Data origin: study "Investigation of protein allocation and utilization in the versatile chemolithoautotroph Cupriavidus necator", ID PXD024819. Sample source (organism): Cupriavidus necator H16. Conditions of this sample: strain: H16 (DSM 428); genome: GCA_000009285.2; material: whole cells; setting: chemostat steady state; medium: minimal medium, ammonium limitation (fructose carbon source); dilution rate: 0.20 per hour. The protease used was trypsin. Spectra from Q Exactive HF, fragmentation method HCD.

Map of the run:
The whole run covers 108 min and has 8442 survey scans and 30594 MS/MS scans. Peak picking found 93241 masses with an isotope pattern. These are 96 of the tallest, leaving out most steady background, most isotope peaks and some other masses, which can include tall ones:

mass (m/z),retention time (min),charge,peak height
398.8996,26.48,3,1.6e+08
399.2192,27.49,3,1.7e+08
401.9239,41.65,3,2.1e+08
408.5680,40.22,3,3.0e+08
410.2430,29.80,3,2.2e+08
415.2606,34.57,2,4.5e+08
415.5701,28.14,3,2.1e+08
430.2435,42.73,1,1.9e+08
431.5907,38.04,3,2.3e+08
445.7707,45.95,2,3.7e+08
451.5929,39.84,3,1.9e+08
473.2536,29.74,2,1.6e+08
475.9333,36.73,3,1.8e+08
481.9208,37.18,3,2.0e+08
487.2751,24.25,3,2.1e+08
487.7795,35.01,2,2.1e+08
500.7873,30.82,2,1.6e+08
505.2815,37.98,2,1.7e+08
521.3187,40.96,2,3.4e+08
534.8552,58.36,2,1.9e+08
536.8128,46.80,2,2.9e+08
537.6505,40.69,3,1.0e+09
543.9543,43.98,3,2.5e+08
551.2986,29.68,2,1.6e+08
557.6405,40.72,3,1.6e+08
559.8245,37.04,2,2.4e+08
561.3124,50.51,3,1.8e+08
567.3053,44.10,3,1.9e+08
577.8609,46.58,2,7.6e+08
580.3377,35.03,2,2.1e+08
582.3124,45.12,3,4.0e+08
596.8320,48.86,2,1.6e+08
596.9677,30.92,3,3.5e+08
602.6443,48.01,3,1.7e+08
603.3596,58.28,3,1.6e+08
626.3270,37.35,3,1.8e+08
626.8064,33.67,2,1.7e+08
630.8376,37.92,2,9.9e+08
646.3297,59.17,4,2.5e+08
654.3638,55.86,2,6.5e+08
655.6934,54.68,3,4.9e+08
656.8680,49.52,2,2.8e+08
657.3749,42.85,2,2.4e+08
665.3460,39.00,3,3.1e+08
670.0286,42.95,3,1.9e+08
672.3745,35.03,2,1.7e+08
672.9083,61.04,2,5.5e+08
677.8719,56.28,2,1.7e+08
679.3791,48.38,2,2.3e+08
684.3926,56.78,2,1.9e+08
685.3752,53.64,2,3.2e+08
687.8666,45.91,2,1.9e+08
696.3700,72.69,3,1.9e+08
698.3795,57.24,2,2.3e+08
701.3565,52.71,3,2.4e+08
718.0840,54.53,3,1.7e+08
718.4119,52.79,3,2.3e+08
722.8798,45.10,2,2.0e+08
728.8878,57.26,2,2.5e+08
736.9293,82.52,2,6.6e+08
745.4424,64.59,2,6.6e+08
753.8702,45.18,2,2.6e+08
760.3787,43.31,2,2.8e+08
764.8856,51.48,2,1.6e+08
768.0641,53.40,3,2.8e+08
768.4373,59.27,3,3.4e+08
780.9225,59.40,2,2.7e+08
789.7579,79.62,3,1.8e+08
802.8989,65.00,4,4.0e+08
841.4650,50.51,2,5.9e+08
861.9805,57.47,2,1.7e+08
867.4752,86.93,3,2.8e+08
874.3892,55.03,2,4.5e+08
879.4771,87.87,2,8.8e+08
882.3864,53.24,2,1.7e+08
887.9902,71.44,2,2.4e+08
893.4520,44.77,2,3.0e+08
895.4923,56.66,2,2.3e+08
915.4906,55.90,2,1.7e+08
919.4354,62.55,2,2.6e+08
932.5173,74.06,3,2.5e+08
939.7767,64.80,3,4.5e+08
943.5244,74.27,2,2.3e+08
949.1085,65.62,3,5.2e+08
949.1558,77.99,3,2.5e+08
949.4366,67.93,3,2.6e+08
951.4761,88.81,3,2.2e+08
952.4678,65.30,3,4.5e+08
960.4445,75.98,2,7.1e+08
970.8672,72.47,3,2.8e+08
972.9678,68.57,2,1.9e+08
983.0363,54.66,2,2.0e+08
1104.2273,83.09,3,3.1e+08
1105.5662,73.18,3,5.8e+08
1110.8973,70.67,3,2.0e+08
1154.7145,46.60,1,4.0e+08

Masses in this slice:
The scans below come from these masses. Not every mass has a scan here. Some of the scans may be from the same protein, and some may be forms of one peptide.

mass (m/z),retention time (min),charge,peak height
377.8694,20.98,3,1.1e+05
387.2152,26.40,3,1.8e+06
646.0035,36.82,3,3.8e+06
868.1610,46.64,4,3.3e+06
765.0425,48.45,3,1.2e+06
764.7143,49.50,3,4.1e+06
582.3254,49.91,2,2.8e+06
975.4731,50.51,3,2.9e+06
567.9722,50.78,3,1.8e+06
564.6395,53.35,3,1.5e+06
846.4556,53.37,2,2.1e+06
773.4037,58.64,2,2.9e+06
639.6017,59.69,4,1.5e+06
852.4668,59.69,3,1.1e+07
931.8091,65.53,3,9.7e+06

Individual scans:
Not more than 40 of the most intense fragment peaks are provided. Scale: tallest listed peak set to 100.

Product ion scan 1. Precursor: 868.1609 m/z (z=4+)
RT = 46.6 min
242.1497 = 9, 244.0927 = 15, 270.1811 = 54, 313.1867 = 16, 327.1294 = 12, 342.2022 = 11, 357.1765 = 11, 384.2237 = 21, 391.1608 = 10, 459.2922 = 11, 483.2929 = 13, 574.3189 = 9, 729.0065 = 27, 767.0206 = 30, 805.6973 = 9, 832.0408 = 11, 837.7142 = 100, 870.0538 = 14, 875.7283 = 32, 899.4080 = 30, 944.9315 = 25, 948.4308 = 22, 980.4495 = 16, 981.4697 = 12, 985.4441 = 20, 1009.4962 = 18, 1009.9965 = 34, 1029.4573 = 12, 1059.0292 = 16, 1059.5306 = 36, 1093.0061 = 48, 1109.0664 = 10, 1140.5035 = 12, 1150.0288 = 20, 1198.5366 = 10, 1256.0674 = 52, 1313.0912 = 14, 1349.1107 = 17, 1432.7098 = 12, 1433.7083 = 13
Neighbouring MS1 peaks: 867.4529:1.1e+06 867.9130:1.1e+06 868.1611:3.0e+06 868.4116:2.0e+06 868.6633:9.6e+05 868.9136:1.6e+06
Matches: {"GVILDQFANPDNPQAHYEGTGPEIWRDTDGR at M+1": 0.90}
Interpreted peaks: 944.9315 = y16²⁺, 980.4495 = y17²⁺, 1093.0061 = y19²⁺, 729.0065 = y19³⁺, 1150.0288 = y20²⁺, 767.0206 = y20³⁺, 1256.0674 = y22²⁺, 837.7142 = y22³⁺, 1313.0912 = y23²⁺, 875.7283 = y23³⁺, 899.4080 = y24³⁺, 948.4308 = y25³⁺, 1029.4573 = y27³⁺, 270.1811 = b3, 1198.5366 = y21-H2O²⁺, 244.0927 = internal-DQ, 327.1294 = internal-NPD, 342.2022 = internal-ILD, 357.1765 = internal-LDQ, 391.1608 = internal-DQF

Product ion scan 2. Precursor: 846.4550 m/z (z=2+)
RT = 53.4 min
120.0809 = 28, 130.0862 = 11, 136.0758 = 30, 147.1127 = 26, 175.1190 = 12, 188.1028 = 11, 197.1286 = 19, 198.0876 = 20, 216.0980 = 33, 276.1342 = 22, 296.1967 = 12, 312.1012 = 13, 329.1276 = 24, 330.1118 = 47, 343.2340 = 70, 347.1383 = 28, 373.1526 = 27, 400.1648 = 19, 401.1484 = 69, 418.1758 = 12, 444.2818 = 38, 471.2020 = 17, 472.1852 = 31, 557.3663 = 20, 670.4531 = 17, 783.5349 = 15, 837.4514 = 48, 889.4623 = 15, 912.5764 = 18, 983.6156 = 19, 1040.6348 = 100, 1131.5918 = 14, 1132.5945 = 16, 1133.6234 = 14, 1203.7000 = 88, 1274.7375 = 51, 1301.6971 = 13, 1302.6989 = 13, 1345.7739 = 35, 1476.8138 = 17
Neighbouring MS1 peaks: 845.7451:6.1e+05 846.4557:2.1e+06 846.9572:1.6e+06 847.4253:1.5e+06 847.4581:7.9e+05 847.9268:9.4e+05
Matches: {"QSMAAYGAEIILTPVK": 0.99}
Interpreted peaks: 147.1127 = y1, 343.2340 = y3, 444.2818 = y4, 557.3663 = y5, 670.4531 = y6, 783.5349 = y7, 912.5764 = y8, 983.6156 = y9, 1040.6348 = y10, 1203.7000 = y11, 1274.7375 = y12, 1345.7739 = y13, 1476.8138 = y14, 216.0980 = b2, 347.1383 = b3, 418.1758 = b4, 130.0862 = y1-NH3, 198.0876 = b2-H2O, 329.1276 = b3-H2O, 330.1118 = b3-NH3, 400.1648 = b4-H2O, 401.1484 = b4-NH3, 471.2020 = b5-H2O, 472.1852 = b5-NH3, 188.1028 = a2, 837.4514 = precursor-H2O²⁺, 197.1286 = internal-PV, 136.0758 = Y immonium
Further peaks fit a co-eluting peptide: FAGLGIEISQEEGLVK/2 at m/z 845.46, with 276.1342 = b3, 889.4623 = y8, 1131.5918 = y10, 1301.6971 = y12

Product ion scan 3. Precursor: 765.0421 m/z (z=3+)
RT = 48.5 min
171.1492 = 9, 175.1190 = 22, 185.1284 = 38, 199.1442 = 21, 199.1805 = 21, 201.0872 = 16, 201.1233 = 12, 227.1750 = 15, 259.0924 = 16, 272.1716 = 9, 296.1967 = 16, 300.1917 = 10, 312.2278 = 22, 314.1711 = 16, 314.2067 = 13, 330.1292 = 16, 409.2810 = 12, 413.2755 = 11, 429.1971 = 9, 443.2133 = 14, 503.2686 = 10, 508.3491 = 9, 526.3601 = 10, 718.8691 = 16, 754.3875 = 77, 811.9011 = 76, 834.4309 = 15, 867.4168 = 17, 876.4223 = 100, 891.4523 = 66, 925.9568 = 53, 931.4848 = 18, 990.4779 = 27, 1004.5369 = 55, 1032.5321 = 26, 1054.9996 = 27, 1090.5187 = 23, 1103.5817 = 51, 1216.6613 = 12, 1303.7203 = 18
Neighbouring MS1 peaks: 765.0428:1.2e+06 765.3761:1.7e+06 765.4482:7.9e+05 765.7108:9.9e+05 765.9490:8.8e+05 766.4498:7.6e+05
Matches: {"IAEEVEN[Deamidated]ATIVFVVC[Carbamidomethyl]DRGDR": 0.99}
Interpreted peaks: 175.1190 = y1, 503.2686 = y4, 718.8691 = y12²⁺, 754.3875 = y13²⁺, 811.9011 = y14²⁺, 876.4223 = y15²⁺, 925.9568 = y16²⁺, 990.4779 = y17²⁺, 1054.9996 = y18²⁺, 1090.5187 = y19²⁺, 185.1284 = b2, 314.1711 = b3, 443.2133 = b4, 867.4168 = y15-H2O²⁺, 171.1492 = internal-VV-CO, 199.1442 = internal-VV, 201.0872 = internal-AE, 259.0924 = internal-EE, 296.1967 = internal-TIV-H2O, 314.2067 = internal-TIV, 330.1292 = internal-AEE, 429.1971 = internal-AEEV

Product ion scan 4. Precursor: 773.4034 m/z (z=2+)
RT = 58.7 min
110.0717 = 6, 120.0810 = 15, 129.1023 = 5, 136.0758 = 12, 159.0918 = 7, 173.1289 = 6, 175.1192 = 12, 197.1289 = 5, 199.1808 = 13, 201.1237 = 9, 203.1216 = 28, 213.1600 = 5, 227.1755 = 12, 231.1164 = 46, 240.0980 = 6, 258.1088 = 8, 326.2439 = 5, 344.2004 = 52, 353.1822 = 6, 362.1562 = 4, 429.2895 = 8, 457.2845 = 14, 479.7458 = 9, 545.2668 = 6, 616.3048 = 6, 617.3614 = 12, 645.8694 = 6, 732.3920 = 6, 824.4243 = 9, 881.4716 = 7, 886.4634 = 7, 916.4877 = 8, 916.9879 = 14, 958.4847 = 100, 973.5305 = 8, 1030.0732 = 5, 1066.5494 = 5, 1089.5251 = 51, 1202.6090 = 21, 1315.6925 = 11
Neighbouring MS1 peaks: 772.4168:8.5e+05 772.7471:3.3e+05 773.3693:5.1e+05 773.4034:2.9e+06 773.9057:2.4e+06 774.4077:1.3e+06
Matches: {"MVLIMPEDLSLER": 0.99}
Interpreted peaks: 175.1192 = y1, 617.3614 = y5, 732.3920 = y6, 958.4847 = y8, 479.7458 = y8²⁺, 1089.5251 = y9, 545.2668 = y9²⁺, 1202.6090 = y10, 1315.6925 = y11, 231.1164 = b2, 344.2004 = b3, 457.2845 = b4, 203.1216 = a2, 429.2895 = a4, 173.1289 = internal-LS-CO, 199.1808 = internal-LI-CO, 201.1237 = internal-LS, 213.1600 = internal-VL, 227.1755 = internal-LI, 326.2439 = internal-VLI

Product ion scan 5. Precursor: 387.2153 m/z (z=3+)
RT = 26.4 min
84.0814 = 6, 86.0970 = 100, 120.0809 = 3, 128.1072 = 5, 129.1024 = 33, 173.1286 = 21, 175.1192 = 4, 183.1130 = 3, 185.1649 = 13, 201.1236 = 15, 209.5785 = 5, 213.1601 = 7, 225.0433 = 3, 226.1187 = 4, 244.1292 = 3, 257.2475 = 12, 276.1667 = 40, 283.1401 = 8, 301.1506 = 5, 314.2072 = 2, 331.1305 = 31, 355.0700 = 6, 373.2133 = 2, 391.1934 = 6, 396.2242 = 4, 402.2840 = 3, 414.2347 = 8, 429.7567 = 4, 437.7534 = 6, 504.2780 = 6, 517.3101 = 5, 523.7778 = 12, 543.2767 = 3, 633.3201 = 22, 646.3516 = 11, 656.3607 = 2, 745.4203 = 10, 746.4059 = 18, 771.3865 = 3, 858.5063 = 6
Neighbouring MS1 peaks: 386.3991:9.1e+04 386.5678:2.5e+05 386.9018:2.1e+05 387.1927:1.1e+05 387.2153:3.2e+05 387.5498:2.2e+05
Matches: {"IGDKIEIDTR": 0.99}
Interpreted peaks: 175.1192 = y1, 276.1667 = y2, 391.1934 = y3, 504.2780 = y4, 633.3201 = y5, 746.4059 = y6, 437.7534 = y7²⁺, 523.7778 = y9²⁺, 414.2347 = b4, 656.3607 = b6, 244.1292 = y4-NH3²⁺, 396.2242 = b4-H2O, 301.1506 = internal-GDK, 84.0814 = K-NH3 immonium, 86.0970 = L/I immonium

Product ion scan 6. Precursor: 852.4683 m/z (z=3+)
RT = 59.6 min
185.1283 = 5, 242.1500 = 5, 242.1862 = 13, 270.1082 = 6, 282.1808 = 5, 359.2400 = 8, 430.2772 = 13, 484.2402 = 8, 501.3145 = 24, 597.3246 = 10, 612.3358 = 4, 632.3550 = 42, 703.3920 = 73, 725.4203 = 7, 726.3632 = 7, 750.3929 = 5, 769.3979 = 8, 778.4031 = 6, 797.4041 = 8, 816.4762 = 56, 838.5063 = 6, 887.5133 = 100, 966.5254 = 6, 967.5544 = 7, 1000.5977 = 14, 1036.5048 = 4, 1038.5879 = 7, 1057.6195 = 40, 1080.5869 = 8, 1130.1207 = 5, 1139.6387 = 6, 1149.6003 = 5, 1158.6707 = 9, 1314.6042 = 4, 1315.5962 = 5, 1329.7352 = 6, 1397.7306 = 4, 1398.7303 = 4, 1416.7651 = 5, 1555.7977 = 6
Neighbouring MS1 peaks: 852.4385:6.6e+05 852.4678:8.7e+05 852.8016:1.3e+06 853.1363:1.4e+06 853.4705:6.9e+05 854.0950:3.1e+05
Matches: {"IKPGDTLIEATSGNTGIALAMAAAIR": 0.99}
Interpreted peaks: 359.2400 = y3, 430.2772 = y4, 501.3145 = y5, 632.3550 = y6, 703.3920 = y7, 816.4762 = y8, 887.5133 = y9, 1000.5977 = y10, 1057.6195 = y11, 1158.6707 = y12, 1329.7352 = y14, 1416.7651 = y15, 242.1862 = b2, 612.3358 = b6, 725.4203 = b7, 838.5063 = b8, 967.5544 = b9, 1038.5879 = b10, 1139.6387 = b11, 1397.7306 = b14, 1555.7977 = b16, 778.4031 = b16²⁺, 769.3979 = b16-H2O²⁺, 185.1283 = internal-IA, 242.1500 = internal-GIA, 270.1082 = internal-PGD, 484.2402 = internal-PGDTL, 597.3246 = internal-PGDTLI, 1398.7303 = b14 isotope

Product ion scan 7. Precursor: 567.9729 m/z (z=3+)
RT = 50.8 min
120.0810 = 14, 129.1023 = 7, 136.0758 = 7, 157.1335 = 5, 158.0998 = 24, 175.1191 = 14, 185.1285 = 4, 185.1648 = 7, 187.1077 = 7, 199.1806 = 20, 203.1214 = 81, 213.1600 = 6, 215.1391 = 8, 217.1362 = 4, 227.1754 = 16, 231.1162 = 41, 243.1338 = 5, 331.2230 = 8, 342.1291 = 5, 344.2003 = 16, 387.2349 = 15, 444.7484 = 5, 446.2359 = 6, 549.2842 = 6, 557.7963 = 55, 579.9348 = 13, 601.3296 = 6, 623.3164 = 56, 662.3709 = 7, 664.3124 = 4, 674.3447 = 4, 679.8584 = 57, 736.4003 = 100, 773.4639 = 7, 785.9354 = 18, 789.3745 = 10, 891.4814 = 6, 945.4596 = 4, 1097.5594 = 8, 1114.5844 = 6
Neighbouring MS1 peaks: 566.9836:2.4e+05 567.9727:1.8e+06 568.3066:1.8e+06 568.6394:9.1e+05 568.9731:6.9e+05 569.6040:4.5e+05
Compared with scan 4, the neutral mass is about 156.10 Da heavier. Shared peaks include that scan's b2, b3 and y1. Moved by the same mass, divided by the ion's charge: that scan's y5 to 773.4639 (y6 here), y8 to 1114.5844 (y9 here), y8²⁺ to 557.7963 (y9²⁺ here), y9²⁺ to 623.3164 (y10²⁺ here).
Matches: {"MVLIMPEDLSLERR": 0.99}
Interpreted peaks: 175.1191 = y1, 331.2230 = y2, 773.4639 = y6, 387.2349 = y6²⁺, 444.7484 = y7²⁺, 1114.5844 = y9, 557.7963 = y9²⁺, 623.3164 = y10²⁺, 679.8584 = y11²⁺, 736.4003 = y12²⁺, 785.9354 = y13²⁺, 231.1162 = b2, 344.2003 = b3, 1097.5594 = y9-NH3, 549.2842 = y9-NH3²⁺, 203.1214 = a2, 185.1648 = internal-VL-CO, 199.1806 = internal-LI-CO, 213.1600 = internal-VL, 215.1391 = internal-LE-CO, 227.1754 = internal-LI, 243.1338 = internal-LE, 342.1291 = internal-PED

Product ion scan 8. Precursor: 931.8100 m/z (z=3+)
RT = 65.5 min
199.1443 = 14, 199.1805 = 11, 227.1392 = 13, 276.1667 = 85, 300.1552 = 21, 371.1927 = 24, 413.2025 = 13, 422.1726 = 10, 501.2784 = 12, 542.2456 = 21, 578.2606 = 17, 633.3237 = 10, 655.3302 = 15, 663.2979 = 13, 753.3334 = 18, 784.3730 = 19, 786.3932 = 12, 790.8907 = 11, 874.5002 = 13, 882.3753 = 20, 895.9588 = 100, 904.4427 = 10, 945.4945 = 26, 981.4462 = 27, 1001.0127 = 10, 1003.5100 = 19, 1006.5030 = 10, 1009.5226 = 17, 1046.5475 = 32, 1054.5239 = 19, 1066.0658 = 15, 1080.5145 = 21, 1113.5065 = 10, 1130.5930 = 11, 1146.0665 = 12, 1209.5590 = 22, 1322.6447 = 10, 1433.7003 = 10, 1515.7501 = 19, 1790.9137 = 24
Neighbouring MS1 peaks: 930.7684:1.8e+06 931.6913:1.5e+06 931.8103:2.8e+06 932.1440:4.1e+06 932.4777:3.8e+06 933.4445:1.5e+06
Matches: {"IN[Deamidated]TGFELQVPLFC[Carbamidomethyl]NIGDKIEIDTR": 0.85, "something unlisted": 0.15}
Interpreted peaks: 276.1667 = y2, 633.3237 = y5, 874.5002 = y7, 1046.5475 = y9, 1433.7003 = y12, 790.8907 = y13²⁺, 1790.9137 = y15, 895.9588 = y15²⁺, 945.4945 = y16²⁺, 1009.5226 = y17²⁺, 1066.0658 = y18²⁺, 1130.5930 = y19²⁺, 663.2979 = b6, 904.4427 = b8, 1003.5100 = b9, 1001.0127 = y17-NH3²⁺, 371.1927 = internal-ELQ

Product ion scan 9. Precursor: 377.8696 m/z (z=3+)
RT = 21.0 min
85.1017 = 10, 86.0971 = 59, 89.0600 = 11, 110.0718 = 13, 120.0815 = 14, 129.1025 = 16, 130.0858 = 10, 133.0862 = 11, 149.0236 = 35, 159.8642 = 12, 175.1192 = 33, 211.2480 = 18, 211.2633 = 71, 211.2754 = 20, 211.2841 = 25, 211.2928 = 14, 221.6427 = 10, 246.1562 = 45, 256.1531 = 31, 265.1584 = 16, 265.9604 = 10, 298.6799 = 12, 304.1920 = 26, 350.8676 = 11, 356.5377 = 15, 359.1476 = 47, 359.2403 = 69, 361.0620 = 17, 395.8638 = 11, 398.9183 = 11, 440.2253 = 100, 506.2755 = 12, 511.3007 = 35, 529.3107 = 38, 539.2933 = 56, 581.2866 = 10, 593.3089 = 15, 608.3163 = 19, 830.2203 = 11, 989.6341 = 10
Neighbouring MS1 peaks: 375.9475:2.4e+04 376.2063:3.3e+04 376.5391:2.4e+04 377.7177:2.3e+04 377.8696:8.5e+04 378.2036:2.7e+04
Matches: {"DRPAVSM[Oxidation]IAR": 0.99}
Interpreted peaks: 175.1192 = y1, 246.1562 = y2, 359.2403 = y3, 506.2755 = y4, 593.3089 = y5, 440.2253 = b4, 539.2933 = b5, 529.3107 = y5-CH4SO, 608.3163 = b6-H2O, 511.3007 = a5, 356.5377 = precursor-CH4SO³⁺, 86.0971 = L/I immonium

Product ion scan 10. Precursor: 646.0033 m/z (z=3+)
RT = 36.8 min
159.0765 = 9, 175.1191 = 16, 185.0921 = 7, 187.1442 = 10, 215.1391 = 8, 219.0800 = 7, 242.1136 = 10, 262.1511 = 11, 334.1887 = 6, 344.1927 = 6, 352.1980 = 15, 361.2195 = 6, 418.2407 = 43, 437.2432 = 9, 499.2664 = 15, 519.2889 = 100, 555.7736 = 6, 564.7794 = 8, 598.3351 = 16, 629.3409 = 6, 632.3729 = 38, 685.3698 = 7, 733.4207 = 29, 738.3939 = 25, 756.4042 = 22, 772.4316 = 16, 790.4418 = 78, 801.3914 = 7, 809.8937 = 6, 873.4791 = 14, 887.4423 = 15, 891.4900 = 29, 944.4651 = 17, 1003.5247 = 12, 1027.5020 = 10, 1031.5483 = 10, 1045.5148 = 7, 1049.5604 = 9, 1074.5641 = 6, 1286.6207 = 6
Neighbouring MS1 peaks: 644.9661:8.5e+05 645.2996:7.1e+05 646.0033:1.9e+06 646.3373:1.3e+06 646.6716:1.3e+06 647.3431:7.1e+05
Matches: {"ITHFVSAMGTTGTITGVSR": 0.99}
Interpreted peaks: 175.1191 = y1, 262.1511 = y2, 361.2195 = y3, 418.2407 = y4, 519.2889 = y5, 632.3729 = y6, 733.4207 = y7, 790.4418 = y8, 891.4900 = y9, 1049.5604 = y11, 215.1391 = b2, 352.1980 = b3, 499.2664 = b4, 598.3351 = b5, 685.3698 = b6, 756.4042 = b7, 887.4423 = b8, 944.4651 = b9, 1045.5148 = b10, 344.1927 = y3-NH3, 772.4316 = y8-H2O, 873.4791 = y9-H2O, 437.2432 = y9-H2O²⁺, 1031.5483 = y11-H2O, 334.1887 = b3-H2O, 738.3939 = b7-H2O, 1027.5020 = b10-H2O, 564.7794 = b11-H2O²⁺, 1286.6207 = b13-H2O, 187.1442 = a2, 159.0765 = internal-SA

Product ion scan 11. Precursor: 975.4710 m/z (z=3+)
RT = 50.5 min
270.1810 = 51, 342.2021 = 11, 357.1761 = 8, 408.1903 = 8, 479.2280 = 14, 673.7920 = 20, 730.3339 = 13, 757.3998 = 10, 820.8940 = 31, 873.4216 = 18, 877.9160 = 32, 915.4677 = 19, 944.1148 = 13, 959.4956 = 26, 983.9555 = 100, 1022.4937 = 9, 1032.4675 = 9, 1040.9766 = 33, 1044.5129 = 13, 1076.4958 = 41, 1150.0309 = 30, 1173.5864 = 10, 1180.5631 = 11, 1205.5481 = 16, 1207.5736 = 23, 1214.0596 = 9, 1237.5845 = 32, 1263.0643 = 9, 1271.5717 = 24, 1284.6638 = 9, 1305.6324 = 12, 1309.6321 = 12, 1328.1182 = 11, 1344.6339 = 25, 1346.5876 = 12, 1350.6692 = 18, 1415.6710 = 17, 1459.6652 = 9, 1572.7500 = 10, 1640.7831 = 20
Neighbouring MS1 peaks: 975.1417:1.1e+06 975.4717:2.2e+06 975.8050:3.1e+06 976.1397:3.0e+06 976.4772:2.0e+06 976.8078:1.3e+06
Matches: {"GVILDQFANPDNPQAHYEGTGPEIWR": 0.99}
Interpreted peaks: 757.3998 = y6, 915.4677 = y8, 1044.5129 = y9, 1207.5736 = y10, 1344.6339 = y11, 1415.6710 = y12, 1640.7831 = y14, 820.8940 = y14²⁺, 877.9160 = y15²⁺, 983.9555 = y17²⁺, 1040.9766 = y18²⁺, 1076.4958 = y19²⁺, 1150.0309 = y20²⁺, 1214.0596 = y21²⁺, 1271.5717 = y22²⁺, 1328.1182 = y23²⁺, 270.1810 = b3, 1032.4675 = y18-NH3²⁺, 1205.5481 = y21-NH3²⁺, 1263.0643 = y22-NH3²⁺, 342.2021 = internal-ILD, 357.1761 = internal-LDQ

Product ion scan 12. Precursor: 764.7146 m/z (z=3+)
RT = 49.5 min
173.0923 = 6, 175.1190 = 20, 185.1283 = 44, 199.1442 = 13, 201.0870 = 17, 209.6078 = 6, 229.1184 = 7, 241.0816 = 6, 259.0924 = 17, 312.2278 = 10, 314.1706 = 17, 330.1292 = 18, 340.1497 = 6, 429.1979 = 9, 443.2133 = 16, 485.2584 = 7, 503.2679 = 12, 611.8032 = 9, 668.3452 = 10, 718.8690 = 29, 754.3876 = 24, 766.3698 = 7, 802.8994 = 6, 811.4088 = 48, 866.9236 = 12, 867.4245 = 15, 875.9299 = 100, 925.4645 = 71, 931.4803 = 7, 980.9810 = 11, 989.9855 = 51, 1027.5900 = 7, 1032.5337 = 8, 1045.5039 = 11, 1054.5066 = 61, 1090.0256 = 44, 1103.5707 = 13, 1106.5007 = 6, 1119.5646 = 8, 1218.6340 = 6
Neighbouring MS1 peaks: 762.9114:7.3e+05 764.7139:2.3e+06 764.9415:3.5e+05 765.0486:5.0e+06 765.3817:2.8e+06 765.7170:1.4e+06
Compared with scan 3, the neutral mass is about 0.98 Da lighter. The peaks in common include scan 3's b2, b3, b4, y1, y4, y12²⁺ and y13²⁺. Moved by the same mass, divided by the ion's charge: scan 3's y14²⁺ to 811.4088, y15²⁺ to 875.9299, y16²⁺ to 925.4645, y17²⁺ to 989.9855, y18²⁺ to 1054.5066.
Matches: {"IAEEVENATIVFVVC[Carbamidomethyl]DRGDR": 0.99}
Interpreted peaks: 175.1190 = y1, 503.2679 = y4, 611.8032 = y10²⁺, 668.3452 = y11²⁺, 718.8690 = y12²⁺, 754.3876 = y13²⁺, 811.4088 = y14²⁺, 875.9299 = y15²⁺, 925.4645 = y16²⁺, 989.9855 = y17²⁺, 1054.5066 = y18²⁺, 1090.0256 = y19²⁺, 185.1283 = b2, 314.1706 = b3, 443.2133 = b4, 485.2584 = y4-H2O, 1106.5007 = y9-NH3, 802.8994 = y14-NH3²⁺, 866.9236 = y15-H2O²⁺, 867.4245 = y15-NH3²⁺, 980.9810 = y17-H2O²⁺, 1045.5039 = y18-H2O²⁺, 173.0923 = internal-AT, 199.1442 = internal-VV, 201.0870 = internal-AE, 229.1184 = internal-EV, 241.0816 = internal-EE-H2O, 259.0924 = internal-EE, 330.1292 = internal-AEE, 429.1979 = internal-AEEV

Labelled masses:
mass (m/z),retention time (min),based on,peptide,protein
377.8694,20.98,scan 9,DRPAVSM[Oxidation]IAR,cysK1
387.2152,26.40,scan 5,IGDKIEIDTR,efp
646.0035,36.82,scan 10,ITHFVSAMGTTGTITGVSR,cysK1
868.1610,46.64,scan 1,GVILDQFANPDNPQAHYEGTGPEIWRDTDGR at M+1,cysK1
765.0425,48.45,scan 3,IAEEVEN[Deamidated]ATIVFVVC[Carbamidomethyl]DRGDR,cysK1
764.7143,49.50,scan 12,IAEEVENATIVFVVC[Carbamidomethyl]DRGDR,cysK1
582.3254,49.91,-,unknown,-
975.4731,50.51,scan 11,GVILDQFANPDNPQAHYEGTGPEIWR,cysK1
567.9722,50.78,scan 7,MVLIMPEDLSLERR,cysK1
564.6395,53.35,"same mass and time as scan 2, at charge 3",QSMAAYGAEIILTPVK,cysK1
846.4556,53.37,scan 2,QSMAAYGAEIILTPVK,cysK1
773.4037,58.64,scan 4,MVLIMPEDLSLER,cysK1
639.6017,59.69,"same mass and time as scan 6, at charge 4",IKPGDTLIEATSGNTGIALAMAAAIR,cysK1
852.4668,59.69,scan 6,IKPGDTLIEATSGNTGIALAMAAAIR,cysK1
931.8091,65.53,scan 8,IN[Deamidated]TGFELQVPLFC[Carbamidomethyl]NIGDKIEIDTR,efp

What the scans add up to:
- Scans 1, 2, 3, 4, 6, 7, 9, 10, 11 and 12: 9 peptides of Cysteine synthase (cysK1, Q0KDG7). These scans cover residues 48-57, 64-89, 93-122, 141-190 and 272-291 of its 300 residues.
- Scans 5 and 8: 2 peptides of Elongation factor P (efp, Q0K8N9). These scans cover residues 154-177 of its 186 residues.